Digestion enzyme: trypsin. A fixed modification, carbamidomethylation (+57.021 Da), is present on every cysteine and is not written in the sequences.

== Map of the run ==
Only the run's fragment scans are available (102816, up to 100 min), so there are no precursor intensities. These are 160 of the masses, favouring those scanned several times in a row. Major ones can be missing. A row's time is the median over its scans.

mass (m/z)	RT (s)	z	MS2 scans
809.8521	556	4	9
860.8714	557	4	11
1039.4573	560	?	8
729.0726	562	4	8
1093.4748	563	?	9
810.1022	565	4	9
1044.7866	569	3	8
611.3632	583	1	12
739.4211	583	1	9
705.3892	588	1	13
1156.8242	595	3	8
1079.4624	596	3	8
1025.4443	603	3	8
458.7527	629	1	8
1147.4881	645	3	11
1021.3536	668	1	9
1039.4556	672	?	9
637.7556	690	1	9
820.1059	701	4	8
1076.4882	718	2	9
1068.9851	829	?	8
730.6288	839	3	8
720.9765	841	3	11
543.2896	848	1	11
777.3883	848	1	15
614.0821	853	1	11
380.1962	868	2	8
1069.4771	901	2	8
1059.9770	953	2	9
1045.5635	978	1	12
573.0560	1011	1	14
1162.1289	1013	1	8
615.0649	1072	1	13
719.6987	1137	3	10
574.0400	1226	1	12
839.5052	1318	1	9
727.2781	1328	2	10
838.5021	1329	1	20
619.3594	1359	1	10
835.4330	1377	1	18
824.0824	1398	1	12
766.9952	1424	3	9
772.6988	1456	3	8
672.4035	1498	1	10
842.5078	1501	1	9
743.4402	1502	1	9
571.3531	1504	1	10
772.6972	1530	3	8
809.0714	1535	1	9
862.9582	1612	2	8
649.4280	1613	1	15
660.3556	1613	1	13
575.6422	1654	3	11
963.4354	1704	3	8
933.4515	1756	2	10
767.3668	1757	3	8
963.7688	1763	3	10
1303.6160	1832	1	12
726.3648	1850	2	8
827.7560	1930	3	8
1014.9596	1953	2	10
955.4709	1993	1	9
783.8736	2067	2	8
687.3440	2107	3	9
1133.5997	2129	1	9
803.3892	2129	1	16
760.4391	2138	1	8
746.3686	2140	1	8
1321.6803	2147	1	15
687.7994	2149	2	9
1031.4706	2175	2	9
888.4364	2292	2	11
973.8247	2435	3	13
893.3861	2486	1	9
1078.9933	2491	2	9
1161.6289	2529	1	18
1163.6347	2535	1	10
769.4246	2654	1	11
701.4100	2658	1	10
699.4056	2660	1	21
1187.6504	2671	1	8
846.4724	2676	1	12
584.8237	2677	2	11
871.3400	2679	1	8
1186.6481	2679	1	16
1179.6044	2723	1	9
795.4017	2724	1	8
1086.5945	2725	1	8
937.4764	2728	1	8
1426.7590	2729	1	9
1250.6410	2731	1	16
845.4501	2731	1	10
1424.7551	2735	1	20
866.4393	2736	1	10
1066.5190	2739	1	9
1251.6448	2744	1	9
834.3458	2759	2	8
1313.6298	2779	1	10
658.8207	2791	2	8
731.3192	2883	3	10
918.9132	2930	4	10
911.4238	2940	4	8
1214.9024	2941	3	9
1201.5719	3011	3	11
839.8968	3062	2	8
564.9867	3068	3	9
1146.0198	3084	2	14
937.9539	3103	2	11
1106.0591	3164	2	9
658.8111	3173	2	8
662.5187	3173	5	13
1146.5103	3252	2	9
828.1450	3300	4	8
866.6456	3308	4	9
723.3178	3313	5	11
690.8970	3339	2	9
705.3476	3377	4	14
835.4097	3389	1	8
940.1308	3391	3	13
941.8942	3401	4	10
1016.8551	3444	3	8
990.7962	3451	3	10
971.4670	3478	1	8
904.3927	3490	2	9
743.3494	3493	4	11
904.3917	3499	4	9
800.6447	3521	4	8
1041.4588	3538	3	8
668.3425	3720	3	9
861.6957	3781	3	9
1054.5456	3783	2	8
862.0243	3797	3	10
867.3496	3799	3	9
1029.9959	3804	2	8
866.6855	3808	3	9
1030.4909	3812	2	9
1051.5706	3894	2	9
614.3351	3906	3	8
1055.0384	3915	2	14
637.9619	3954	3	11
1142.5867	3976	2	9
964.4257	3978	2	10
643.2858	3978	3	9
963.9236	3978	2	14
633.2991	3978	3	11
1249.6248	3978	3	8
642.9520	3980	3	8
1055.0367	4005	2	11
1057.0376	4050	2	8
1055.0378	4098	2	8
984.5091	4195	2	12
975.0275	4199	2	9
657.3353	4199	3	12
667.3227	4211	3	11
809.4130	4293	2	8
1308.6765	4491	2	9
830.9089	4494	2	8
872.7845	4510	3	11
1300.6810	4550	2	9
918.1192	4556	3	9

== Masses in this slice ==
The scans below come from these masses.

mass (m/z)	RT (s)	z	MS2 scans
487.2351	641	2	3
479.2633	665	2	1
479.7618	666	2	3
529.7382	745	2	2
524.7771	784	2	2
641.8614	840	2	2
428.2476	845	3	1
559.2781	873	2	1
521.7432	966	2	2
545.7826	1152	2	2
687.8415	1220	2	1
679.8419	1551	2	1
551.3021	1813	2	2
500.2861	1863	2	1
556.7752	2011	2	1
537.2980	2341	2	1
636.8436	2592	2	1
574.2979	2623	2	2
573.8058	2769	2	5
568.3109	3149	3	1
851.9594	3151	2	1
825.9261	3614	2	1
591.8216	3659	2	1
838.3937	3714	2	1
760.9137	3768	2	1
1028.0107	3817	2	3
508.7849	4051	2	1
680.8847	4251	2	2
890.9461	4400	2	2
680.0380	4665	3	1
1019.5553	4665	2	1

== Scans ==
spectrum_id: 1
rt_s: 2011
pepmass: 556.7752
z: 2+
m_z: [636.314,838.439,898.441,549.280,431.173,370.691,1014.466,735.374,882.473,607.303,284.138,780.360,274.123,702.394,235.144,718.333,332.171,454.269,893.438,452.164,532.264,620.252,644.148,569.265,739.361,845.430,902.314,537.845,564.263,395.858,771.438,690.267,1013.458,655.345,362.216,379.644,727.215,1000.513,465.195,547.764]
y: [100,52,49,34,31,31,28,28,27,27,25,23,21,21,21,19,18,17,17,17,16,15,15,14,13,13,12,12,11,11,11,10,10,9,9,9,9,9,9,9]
Matched peaks:
mz,ion
549.280,y(4)
636.314,y(5)
735.374,y(6)
898.441,y(7)
1013.458,y(8)
564.263,b(5)
547.764,parent-H2O^2+
465.195,int DYVS
Best candidate: VDYVSWTSR
ID confidence: very strong, 99%

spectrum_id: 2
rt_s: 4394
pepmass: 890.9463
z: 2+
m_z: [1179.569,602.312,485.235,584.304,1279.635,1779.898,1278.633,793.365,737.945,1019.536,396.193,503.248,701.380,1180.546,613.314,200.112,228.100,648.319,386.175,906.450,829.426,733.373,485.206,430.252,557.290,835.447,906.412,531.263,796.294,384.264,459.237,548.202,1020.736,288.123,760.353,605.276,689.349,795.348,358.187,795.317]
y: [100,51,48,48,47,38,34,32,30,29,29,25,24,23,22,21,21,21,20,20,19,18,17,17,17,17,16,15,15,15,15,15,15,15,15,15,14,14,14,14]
Matched peaks:
mz,ion
793.365,y(6)
906.450,y(7)
1019.536,y(8)
1179.569,y(9)
1278.633,y(10)
689.349,y(11)^2+
503.248,b(6)
602.312,b(7)
228.100,b(3)-H2O
485.235,b(6)-H2O
584.304,b(7)-H2O
1279.635,y(10) M+1
Best candidate: SGTASVVCLLN(-17.03)NFYPR
ID confidence: very weak, 20%
Next best: SGTASVVCLLNN(-17.03)FYPR (very weak, 20%); something unlisted (weak, 60%)
Positional isomers that this scan does not fully resolve.

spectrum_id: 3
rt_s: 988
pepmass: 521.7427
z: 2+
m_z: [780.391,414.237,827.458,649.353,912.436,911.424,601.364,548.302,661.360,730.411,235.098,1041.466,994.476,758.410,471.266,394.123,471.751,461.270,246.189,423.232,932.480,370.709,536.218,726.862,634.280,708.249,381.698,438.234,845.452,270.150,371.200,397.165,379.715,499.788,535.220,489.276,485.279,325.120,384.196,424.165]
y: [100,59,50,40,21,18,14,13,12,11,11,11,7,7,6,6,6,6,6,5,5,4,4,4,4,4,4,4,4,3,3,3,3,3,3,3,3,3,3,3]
Matched peaks:
mz,ion
461.270,y(5)
548.302,y(6)
649.353,y(7)
780.391,y(8)
911.424,y(9)
394.123,b(3)
381.698,y(8)-H2O^2+
708.249,b(7)-H2O
235.098,a(2)
Best candidate: MMMTSGSAVK
ID confidence: very strong, 99%

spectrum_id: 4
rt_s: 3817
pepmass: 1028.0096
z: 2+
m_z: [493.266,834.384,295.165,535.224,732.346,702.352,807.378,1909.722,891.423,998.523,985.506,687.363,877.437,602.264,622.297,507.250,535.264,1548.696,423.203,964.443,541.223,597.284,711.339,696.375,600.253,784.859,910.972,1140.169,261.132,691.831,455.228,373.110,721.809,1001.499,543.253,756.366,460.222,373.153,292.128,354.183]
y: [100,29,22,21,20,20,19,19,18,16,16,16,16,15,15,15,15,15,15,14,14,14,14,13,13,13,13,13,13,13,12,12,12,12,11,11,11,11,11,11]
Matched peaks:
mz,ion
295.165,y(2)
493.266,y(4)
460.222,b(5)
756.366,b(8)
Best candidate: MAVTGPAQSSVLYQEPTIY
ID confidence: strong, 90%

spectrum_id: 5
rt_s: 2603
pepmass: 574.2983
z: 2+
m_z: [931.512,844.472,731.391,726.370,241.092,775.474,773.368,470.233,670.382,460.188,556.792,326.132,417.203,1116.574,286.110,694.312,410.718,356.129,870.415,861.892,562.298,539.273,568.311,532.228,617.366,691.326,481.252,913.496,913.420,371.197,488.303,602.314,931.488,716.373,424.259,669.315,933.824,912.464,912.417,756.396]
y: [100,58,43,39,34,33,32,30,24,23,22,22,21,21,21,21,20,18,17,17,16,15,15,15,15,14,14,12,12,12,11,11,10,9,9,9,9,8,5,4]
Matched peaks:
mz,ion
488.303,y(4)
731.391,y(6)
844.472,y(7)
931.512,y(8)
417.203,b(4)
532.228,b(5)
773.368,b(7)
913.496,y(8)-H2O
Best candidate: DTSLDQLLN(+0.98)K
ID confidence: strong, 95%

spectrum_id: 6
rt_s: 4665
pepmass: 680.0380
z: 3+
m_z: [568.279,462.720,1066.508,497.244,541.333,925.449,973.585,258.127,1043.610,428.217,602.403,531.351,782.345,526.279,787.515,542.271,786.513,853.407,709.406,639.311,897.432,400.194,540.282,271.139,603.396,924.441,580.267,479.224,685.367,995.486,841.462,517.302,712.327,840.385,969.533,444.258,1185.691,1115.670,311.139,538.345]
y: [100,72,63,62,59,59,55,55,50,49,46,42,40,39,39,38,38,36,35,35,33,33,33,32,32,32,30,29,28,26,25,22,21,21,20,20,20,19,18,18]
Matched peaks:
mz,ion
531.351,y(5)
786.513,y(8)
1043.610,y(10)
1185.691,y(12)
841.462,y(18)^2+
428.217,b(5)
853.407,b(10)
924.441,b(11)
995.486,b(12)
1066.508,b(13)
Best candidate: AGVEAPADAAAAAWALATLAVK
ID confidence: strong, 90%

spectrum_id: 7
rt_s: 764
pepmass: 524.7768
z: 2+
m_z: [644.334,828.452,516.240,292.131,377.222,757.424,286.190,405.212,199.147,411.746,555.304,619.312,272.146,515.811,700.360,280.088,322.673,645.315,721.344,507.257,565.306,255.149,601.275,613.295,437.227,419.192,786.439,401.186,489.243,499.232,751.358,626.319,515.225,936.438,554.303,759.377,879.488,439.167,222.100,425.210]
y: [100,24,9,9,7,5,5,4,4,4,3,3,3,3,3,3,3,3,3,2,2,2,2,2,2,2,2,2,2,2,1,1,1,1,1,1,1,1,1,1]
Matched peaks:
mz,ion
644.334,y(5)
322.673,y(5)^2+
757.424,y(6)
828.452,y(7)
292.131,b(3)
405.212,b(4)
286.190,y(2)-NH3
626.319,y(5)-H2O
613.295,b(6)-H2O
Best candidate: GYAIPEDRK
ID confidence: strong, 90%

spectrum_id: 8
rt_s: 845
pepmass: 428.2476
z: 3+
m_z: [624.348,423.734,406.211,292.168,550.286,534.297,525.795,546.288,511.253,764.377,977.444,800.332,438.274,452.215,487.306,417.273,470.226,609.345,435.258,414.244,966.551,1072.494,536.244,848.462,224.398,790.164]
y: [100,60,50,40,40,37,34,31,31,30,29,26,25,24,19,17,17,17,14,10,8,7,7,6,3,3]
Matched peaks:
mz,ion
438.274,y(3)
624.348,y(4)
966.551,y(7)
534.297,y(8)^2+
546.288,b(5)
848.462,y(6)-NH3
525.795,y(8)-NH3^2+
Best candidate: SKTTQIWYKK
ID confidence: very strong, 99%

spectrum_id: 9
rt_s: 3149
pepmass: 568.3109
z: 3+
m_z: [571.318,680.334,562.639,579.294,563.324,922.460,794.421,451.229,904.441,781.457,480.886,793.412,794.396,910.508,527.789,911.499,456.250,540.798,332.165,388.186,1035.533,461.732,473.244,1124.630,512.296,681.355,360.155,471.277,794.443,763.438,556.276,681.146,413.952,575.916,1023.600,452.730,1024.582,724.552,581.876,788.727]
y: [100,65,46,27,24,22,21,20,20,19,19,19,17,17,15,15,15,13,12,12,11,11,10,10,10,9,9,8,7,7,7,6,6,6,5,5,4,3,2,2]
Matched peaks:
mz,ion
451.229,y(3)
579.294,y(4)
680.334,y(5)
793.412,y(6)
922.460,y(7)
461.732,y(7)^2+
1035.533,y(8)
571.318,b(5)
781.457,b(7)
910.508,b(8)
1023.600,b(9)
512.296,b(9)^2+
1124.630,b(10)
332.165,y(5)-NH3^2+
904.441,y(7)-H2O
452.730,y(7)-H2O^2+
763.438,b(7)-H2O
562.639,parent-NH3^3+
Best candidate: RVVSEPLELTQEFR
ID confidence: very strong, 99%

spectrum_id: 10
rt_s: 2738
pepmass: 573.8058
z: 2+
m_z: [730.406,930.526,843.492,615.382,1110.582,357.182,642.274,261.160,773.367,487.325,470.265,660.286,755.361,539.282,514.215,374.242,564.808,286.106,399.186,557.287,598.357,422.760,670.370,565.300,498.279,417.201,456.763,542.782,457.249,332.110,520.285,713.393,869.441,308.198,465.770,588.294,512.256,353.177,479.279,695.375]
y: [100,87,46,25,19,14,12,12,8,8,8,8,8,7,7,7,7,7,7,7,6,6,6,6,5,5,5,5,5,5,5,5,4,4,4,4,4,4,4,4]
Relative to scan 5, the neutral mass is about 0.99 Da lighter. Shared peaks include scan 5's b(4) and b(7). Moved by the same mass: that scan's y(4) to 487.325, y(6) to 730.406, y(7) to 843.492, y(8) to 930.526.
Matched peaks:
mz,ion
261.160,y(2)
374.242,y(3)
487.325,y(4)
615.382,y(5)
308.198,y(5)^2+
730.406,y(6)
843.492,y(7)
930.526,y(8)
465.770,y(8)^2+
417.201,b(4)
660.286,b(6)
773.367,b(7)
598.357,y(5)-NH3
713.393,y(6)-NH3
456.763,y(8)-H2O^2+
457.249,y(8)-NH3^2+
286.106,b(3)-H2O
399.186,b(4)-H2O
514.215,b(5)-H2O
642.274,b(6)-H2O
755.361,b(7)-H2O
869.441,b(8)-NH3
564.808,parent-H2O^2+
565.300,parent-NH3^2+
470.265,int LDQL
Best candidate: DTSLDQLLNK
ID confidence: very strong, 99%

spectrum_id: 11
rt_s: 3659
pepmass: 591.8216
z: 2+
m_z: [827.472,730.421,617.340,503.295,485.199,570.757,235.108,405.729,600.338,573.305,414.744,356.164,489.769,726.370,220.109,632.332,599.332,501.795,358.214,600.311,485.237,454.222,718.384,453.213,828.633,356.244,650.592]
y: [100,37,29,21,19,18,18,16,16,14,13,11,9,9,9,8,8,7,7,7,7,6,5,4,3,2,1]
Matched peaks:
mz,ion
503.295,y(4)
617.340,y(5)
730.421,y(6)
827.472,y(7)
356.164,b(3)
453.213,b(4)
599.332,y(5)-H2O
600.311,y(5)-NH3
405.729,y(7)-NH3^2+
Best candidate: (-17.03)-QMLPLNTNIR
ID confidence: strong, 90%

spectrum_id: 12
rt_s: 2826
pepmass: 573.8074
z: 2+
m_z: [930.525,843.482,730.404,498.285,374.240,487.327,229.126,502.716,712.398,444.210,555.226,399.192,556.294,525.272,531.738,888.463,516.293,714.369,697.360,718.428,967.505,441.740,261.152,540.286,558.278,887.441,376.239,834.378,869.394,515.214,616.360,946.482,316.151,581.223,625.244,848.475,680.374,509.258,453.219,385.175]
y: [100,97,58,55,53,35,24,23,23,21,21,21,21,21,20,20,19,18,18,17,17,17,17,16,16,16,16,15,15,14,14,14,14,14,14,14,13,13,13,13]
The same precursor as scan 10. The peaks in common include that scan's y(2), y(3), y(4), y(6), y(7) and y(8).
Matched peaks:
mz,ion
261.152,y(2)
374.240,y(3)
487.327,y(4)
730.404,y(6)
843.482,y(7)
930.525,y(8)
516.293,y(9)^2+
712.398,y(6)-H2O
399.192,b(4)-H2O
316.151,int SLD
444.210,int SLDQ
Best candidate: DTSLDQLLNK
ID confidence: very strong, 99%

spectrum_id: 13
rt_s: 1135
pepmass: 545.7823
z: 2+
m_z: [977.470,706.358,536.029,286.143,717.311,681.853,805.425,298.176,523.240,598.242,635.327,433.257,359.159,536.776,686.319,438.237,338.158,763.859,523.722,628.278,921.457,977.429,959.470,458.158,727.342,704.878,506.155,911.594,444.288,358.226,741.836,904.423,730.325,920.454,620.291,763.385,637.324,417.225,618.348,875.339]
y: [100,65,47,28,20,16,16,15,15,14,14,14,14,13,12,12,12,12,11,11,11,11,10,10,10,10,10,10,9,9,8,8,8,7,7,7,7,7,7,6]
Matched peaks:
mz,ion
635.327,y(5)
706.358,y(6)
805.425,y(7)
920.454,y(8)
977.470,y(9)
286.143,b(3)
730.325,b(7)
959.470,y(9)-H2O
438.237,b(5)-H2O
536.776,parent-H2O^2+
Best candidate: IGDVANCTLK
ID confidence: very strong, 99%

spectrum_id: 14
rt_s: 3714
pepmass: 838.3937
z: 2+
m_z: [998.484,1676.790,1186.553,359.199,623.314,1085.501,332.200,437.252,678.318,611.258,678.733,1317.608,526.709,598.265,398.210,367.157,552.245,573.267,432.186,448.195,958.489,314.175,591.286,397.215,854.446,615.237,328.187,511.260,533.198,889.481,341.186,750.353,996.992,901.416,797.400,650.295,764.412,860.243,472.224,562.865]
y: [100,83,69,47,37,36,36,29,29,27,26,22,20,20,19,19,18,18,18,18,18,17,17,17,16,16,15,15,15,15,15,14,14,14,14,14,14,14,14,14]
Matched peaks:
mz,ion
437.252,y(3)
623.314,y(5)
901.416,y(7)
998.484,y(8)
1085.501,y(9)
1186.553,y(10)
1317.608,y(11)
359.199,b(4)
591.286,b(6)
678.318,b(7)
650.295,y(11)-H2O^2+
750.353,y(13)-H2O^2+
341.186,b(4)-H2O
472.224,b(5)-H2O
573.267,b(6)-H2O
Best candidate: SAVTMTSPFMDAYVR
ID confidence: very strong, 99%

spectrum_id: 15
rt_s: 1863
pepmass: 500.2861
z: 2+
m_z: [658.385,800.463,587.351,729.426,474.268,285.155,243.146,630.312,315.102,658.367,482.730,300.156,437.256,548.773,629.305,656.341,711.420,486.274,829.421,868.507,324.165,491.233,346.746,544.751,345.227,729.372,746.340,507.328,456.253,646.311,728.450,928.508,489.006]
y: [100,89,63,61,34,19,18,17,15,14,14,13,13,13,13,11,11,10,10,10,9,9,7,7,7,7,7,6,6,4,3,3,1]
Matched peaks:
mz,ion
345.227,y(3)
474.268,y(4)
587.351,y(5)
658.385,y(6)
729.426,y(7)
800.463,y(8)
456.253,y(4)-H2O
711.420,y(7)-H2O
324.165,b(5)-H2O
285.155,int AAAA
300.156,int LEG
Best candidate: AGAAAALEGLR
ID confidence: very strong, 99%

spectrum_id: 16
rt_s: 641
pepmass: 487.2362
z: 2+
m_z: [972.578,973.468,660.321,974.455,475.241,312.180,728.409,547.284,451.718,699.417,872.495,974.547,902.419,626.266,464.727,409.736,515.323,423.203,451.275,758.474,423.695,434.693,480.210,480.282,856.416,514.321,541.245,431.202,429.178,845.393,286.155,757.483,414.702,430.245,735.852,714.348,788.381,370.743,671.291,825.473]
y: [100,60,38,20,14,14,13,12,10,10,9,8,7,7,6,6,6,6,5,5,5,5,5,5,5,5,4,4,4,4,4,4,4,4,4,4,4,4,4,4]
Matched peaks:
mz,ion
312.180,y(2)
475.241,y(3)
660.321,y(5)
788.381,y(7)
845.393,y(8)
423.203,y(8)^2+
902.419,y(9)
451.718,y(9)^2+
Best candidate: AGGGANAYHR
ID confidence: very strong, 99%

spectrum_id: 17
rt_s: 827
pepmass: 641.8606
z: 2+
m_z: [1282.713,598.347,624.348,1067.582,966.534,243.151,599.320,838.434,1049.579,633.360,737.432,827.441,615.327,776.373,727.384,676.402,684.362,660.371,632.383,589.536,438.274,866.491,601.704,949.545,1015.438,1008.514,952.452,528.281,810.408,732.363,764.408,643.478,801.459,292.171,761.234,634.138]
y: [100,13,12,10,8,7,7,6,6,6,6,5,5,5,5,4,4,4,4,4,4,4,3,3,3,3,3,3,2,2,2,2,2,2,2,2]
Same neutral mass as scan 8, at another charge and at about the same time. The peaks in common include that scan's y(3), y(4) and y(7).
Matched peaks:
mz,ion
438.274,y(3)
624.348,y(4)
737.432,y(5)
966.534,y(7)
1067.582,y(8)
598.347,y(9)^2+
1008.514,b(8)
1049.579,y(8)-H2O
528.281,b(5)-H2O
827.441,b(7)-H2O
1282.713,parent
Best candidate: SKTTQIWYKK
ID confidence: very strong, 99%

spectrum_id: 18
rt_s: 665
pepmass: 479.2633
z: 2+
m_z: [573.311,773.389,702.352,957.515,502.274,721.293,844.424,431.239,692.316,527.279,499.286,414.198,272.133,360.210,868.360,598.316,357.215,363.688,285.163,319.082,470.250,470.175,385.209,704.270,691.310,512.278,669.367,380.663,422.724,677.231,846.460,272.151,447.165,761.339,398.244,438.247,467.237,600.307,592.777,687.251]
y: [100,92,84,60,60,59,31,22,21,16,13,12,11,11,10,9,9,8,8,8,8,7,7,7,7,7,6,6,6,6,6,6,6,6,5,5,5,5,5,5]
Matched peaks:
mz,ion
431.239,y(5)
502.274,y(6)
573.311,y(7)
702.352,y(8)
773.389,y(9)
844.424,y(10)
422.724,y(10)^2+
385.209,b(4)
527.279,b(6)
598.316,b(7)
669.367,b(8)
272.133,y(3)-NH3
414.198,y(10)-NH3^2+
357.215,a(4)
499.286,a(6)
470.250,parent-H2O^2+
957.515,parent
Best candidate: LAAEAAAAGGR
ID confidence: very strong, 99%

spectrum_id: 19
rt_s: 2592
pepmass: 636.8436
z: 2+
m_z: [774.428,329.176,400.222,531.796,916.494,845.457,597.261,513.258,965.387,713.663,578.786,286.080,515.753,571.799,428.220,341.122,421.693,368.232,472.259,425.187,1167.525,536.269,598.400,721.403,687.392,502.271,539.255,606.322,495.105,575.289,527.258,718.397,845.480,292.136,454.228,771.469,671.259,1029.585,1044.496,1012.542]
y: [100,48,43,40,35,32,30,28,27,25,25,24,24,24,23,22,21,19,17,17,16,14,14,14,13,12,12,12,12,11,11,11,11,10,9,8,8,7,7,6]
Matched peaks:
mz,ion
774.428,y(7)
845.457,y(8)
916.494,y(9)
1029.585,y(10)
428.220,b(5)
1012.542,y(10)-NH3
400.222,a(5)
Best candidate: GADLAAGPGLQFR
ID confidence: strong, 90%

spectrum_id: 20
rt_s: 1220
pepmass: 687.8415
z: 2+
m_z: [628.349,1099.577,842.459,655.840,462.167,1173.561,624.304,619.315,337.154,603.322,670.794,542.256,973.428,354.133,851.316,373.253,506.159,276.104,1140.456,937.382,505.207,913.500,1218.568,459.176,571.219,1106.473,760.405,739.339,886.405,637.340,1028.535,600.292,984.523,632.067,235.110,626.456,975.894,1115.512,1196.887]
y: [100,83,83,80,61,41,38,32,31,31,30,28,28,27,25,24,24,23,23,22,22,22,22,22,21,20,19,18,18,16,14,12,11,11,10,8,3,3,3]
Matched peaks:
mz,ion
628.349,y(5)
842.459,y(7)
913.500,y(8)
1028.535,y(9)
1099.577,y(10)
276.104,b(2)
462.167,b(4)
655.840,parent-CH4SO^2+
Best candidate: M(+15.99)QADATLPVEQR
ID confidence: strong, 90%

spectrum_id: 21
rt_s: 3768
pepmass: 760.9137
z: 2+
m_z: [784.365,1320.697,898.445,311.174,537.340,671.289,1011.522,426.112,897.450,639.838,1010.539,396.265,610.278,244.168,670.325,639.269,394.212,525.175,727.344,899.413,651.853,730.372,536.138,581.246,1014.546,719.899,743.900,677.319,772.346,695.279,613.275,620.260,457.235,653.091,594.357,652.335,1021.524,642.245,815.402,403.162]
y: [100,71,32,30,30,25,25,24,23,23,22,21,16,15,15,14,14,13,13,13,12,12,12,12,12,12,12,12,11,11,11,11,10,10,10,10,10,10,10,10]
Matched peaks:
mz,ion
670.325,y(6)
727.344,y(7)
784.365,y(8)
897.450,y(9)
1010.539,y(10)
1320.697,y(13)
651.853,y(13)-H2O^2+
652.335,y(13)-NH3^2+
394.212,b(4)-H2O
311.174,int PNV
537.340,int PNVIL
594.357,int PNVILG
Best candidate: SLPNVILGGYGMTAK
ID confidence: very strong, 99%

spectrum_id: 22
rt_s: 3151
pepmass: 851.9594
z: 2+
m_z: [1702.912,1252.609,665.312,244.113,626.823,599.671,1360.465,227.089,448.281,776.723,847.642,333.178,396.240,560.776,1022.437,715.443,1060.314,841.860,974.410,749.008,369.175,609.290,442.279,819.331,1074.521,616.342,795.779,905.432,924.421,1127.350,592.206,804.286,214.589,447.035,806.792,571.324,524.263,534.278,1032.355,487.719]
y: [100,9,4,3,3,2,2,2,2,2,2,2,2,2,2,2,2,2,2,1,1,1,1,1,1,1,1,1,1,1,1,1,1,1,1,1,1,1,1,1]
Matched peaks:
mz,ion
442.279,b(4)
571.324,b(5)
905.432,y(7)-NH3
1702.912,parent
Best candidate: RVVSEPLELTQEFR
ID confidence: weak, 60%
Next best: something unlisted (weak, 40%)

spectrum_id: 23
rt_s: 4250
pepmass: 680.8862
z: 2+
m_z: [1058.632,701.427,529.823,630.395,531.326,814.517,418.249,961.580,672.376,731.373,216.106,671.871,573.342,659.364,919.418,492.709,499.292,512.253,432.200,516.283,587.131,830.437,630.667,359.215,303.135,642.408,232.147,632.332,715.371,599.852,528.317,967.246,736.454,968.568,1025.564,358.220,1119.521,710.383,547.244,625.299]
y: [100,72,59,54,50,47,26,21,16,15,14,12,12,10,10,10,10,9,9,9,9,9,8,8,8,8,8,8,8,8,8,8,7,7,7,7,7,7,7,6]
Matched peaks:
mz,ion
418.249,y(4)
531.326,y(5)
630.395,y(6)
701.427,y(7)
814.517,y(8)
961.580,y(9)
1058.632,y(10)
529.823,y(10)^2+
573.342,y(11)^2+
303.135,b(4)
547.244,b(6)
731.373,b(8)
830.437,b(9)
599.852,y(12)-H2O^2+
671.871,parent-H2O^2+
672.376,parent-NH3^2+
528.317,int PFLAV
Best candidate: SGASPFLAVLVSGR
ID confidence: very strong, 99%

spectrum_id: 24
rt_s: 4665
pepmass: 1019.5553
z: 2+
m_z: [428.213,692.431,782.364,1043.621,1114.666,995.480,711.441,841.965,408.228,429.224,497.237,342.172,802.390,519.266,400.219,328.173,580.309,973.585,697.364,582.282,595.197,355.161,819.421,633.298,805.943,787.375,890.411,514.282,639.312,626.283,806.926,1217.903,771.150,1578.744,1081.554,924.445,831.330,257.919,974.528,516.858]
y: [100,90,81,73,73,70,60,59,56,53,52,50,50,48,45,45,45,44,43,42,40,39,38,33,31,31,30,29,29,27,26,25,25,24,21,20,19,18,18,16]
Same neutral mass as scan 6, in a different charge state and at about the same time. The peaks in common include scan 6's b(5), b(11), b(12) and y(10).
Matched peaks:
mz,ion
1043.621,y(10)
1114.666,y(11)
805.943,y(17)^2+
428.213,b(5)
782.364,b(9)
924.445,b(11)
995.480,b(12)
400.219,a(5)
355.161,int APAD
497.237,int PADAAA
Best candidate: AGVEAPADAAAAAWALATLAVK
ID confidence: weak, 60%
Next best: something unlisted (weak, 40%)

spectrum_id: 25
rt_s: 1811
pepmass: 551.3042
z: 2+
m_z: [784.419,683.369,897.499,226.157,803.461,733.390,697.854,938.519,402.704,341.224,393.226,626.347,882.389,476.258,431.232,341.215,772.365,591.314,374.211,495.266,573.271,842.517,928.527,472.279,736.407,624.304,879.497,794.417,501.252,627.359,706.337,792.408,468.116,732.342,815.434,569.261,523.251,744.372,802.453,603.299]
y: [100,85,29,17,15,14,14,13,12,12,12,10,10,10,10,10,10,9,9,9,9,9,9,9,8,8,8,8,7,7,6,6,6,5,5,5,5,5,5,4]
Matched peaks:
mz,ion
341.215,y(3)
626.347,y(6)
683.369,y(7)
784.419,y(8)
897.499,y(9)
879.497,y(9)-H2O
Best candidate: GFLTGPSTPPK
ID confidence: very strong, 99%

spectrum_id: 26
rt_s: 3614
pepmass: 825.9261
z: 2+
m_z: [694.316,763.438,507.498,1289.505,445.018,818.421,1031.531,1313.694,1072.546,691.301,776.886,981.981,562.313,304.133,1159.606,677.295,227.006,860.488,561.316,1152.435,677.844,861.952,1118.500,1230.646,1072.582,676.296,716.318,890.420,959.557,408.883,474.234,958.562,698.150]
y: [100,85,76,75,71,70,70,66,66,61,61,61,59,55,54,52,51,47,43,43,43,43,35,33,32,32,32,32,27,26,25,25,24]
Matched peaks:
mz,ion
561.316,y(5)
860.488,y(8)
1072.582,y(10)
1159.606,y(11)
1230.646,y(12)
694.316,b(7)
890.420,b(9)
1313.694,y(13)-H2O
474.234,b(5)-H2O
676.296,b(7)-H2O
1072.546,b(11)-H2O
Best candidate: VGYTASDPVSLPFAAR
ID confidence: strong, 90%

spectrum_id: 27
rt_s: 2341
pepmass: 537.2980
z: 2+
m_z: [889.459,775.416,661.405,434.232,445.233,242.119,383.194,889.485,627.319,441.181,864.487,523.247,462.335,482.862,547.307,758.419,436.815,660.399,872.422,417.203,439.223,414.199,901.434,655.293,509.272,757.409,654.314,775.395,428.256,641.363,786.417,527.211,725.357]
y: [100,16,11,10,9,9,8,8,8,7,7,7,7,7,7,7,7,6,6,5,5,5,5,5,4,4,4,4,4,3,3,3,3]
Matched peaks:
mz,ion
547.307,y(5)
660.399,y(6)
775.416,y(7)
889.459,y(8)
445.233,y(8)^2+
414.199,b(4)
757.409,y(7)-H2O
509.272,b(5)-H2O
Best candidate: AINDLLDTAK
ID confidence: very strong, 99%

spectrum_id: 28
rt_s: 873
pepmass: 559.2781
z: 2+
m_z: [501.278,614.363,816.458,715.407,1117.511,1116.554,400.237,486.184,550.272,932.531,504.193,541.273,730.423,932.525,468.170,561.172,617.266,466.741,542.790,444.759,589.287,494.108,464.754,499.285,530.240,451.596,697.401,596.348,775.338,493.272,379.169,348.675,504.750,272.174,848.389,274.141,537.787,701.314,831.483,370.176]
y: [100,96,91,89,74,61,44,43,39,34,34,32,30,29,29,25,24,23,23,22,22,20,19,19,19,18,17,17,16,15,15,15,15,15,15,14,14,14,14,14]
Matched peaks:
mz,ion
272.174,y(2)
400.237,y(4)
501.278,y(5)
614.363,y(6)
715.407,y(7)
816.458,y(8)
504.193,b(5)
617.266,b(6)
775.338,b(8)
596.348,y(6)-H2O
697.401,y(7)-H2O
486.184,b(5)-H2O
589.287,a(6)
550.272,parent-H2O^2+
Best candidate: DGETTLTGAPR
ID confidence: very strong, 99%

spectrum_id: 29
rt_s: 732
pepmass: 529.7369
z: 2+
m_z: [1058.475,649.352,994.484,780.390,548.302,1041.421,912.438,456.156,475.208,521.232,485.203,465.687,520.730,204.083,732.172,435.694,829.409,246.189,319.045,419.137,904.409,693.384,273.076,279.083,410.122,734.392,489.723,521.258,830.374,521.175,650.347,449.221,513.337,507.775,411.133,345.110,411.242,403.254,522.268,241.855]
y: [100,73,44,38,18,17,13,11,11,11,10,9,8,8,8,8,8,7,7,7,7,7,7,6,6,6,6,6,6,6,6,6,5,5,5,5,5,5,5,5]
Matched peaks:
mz,ion
548.302,y(6)
649.352,y(7)
780.390,y(8)
279.083,b(2)
410.122,b(3)
520.730,parent-H2O^2+
521.232,parent-H2O^2+ M+1
Best candidate: M(+15.99)MMTSGSAVK
ID confidence: weak, 50%
Next best: MM(+15.99)MTSGSAVK (weak, 40%)
Positional isomers that this scan does not fully resolve.

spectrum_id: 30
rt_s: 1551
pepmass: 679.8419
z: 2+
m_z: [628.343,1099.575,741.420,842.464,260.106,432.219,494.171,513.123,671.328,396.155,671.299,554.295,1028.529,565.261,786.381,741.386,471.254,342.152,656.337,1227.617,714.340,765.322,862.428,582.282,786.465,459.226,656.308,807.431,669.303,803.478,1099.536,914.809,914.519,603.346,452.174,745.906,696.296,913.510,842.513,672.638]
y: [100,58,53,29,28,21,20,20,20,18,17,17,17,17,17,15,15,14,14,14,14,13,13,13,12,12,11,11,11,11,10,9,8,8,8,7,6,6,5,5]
Relative to scan 20, this peptide measures about 16.00 Da lighter. Recurring here: scan 20's y(5), y(7), y(8), y(9) and y(10). Moved by the same mass: scan 20's b(2) to 260.106.
Matched peaks:
mz,ion
432.219,y(3)
628.343,y(5)
741.420,y(6)
842.464,y(7)
913.510,y(8)
1028.529,y(9)
1099.575,y(10)
1227.617,y(11)
260.106,b(2)
671.328,parent-NH3^2+
Best candidate: MQADATLPVEQR
ID confidence: very strong, 99%

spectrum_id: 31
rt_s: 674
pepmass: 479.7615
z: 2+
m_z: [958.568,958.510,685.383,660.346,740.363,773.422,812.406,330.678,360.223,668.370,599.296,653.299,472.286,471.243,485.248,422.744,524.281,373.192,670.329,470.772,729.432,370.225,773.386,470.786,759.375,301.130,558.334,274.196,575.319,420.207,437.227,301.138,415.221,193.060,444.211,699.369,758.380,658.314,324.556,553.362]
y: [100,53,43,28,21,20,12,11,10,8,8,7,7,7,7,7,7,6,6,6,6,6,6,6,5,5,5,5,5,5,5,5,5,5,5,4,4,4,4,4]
Matched peaks:
mz,ion
360.223,y(4)
660.346,y(6)
330.678,y(6)^2+
773.422,y(7)
422.744,y(8)^2+
599.296,b(5)
670.329,b(6)
812.406,b(8)
653.299,b(6)-NH3
471.243,parent-NH3^2+
958.510,parent
485.248,int ALHY
Best candidate: NALHYAAAK
ID confidence: very strong, 99%

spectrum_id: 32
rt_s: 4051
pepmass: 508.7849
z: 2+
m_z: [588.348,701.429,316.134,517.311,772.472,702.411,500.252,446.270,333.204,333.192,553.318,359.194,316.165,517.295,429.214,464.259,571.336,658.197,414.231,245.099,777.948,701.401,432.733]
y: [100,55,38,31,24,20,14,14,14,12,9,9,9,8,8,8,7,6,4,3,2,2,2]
Matched peaks:
mz,ion
333.192,y(3)
446.270,y(4)
517.311,y(5)
588.348,y(6)
701.429,y(7)
772.472,y(8)
245.099,b(2)
316.134,b(3)
429.214,b(4)
500.252,b(5)
316.165,y(3)-NH3
Best candidate: (+42.01)-AMALAALGTR
ID confidence: very strong, 99%

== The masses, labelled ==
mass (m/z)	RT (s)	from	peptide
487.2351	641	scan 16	AGGGANAYHR
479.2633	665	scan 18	LAAEAAAAGGR
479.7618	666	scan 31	NALHYAAAK
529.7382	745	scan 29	M(+15.99)MMTSGSAVK (site uncertain)
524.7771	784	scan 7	GYAIPEDRK
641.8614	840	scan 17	SKTTQIWYKK
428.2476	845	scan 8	SKTTQIWYKK
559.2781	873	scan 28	DGETTLTGAPR
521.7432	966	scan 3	MMMTSGSAVK
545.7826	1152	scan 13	IGDVANCTLK
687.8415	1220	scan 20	M(+15.99)QADATLPVEQR
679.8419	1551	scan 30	MQADATLPVEQR
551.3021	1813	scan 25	GFLTGPSTPPK
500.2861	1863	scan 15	AGAAAALEGLR
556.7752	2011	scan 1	VDYVSWTSR
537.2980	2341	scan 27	AINDLLDTAK
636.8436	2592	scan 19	GADLAAGPGLQFR
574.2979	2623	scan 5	DTSLDQLLN(+0.98)K
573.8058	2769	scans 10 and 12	DTSLDQLLNK
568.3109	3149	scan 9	RVVSEPLELTQEFR
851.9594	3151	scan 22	RVVSEPLELTQEFR (uncertain)
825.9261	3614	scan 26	VGYTASDPVSLPFAAR
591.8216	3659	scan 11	(-17.03)-QMLPLNTNIR
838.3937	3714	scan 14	SAVTMTSPFMDAYVR
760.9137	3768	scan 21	SLPNVILGGYGMTAK
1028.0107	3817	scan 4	MAVTGPAQSSVLYQEPTIY
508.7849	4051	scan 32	(+42.01)-AMALAALGTR
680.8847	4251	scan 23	SGASPFLAVLVSGR
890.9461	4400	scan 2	SGTASVVCLLN(-17.03)NFYPR (only a guess)
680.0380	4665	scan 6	AGVEAPADAAAAAWALATLAVK
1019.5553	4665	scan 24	AGVEAPADAAAAAWALATLAVK (uncertain)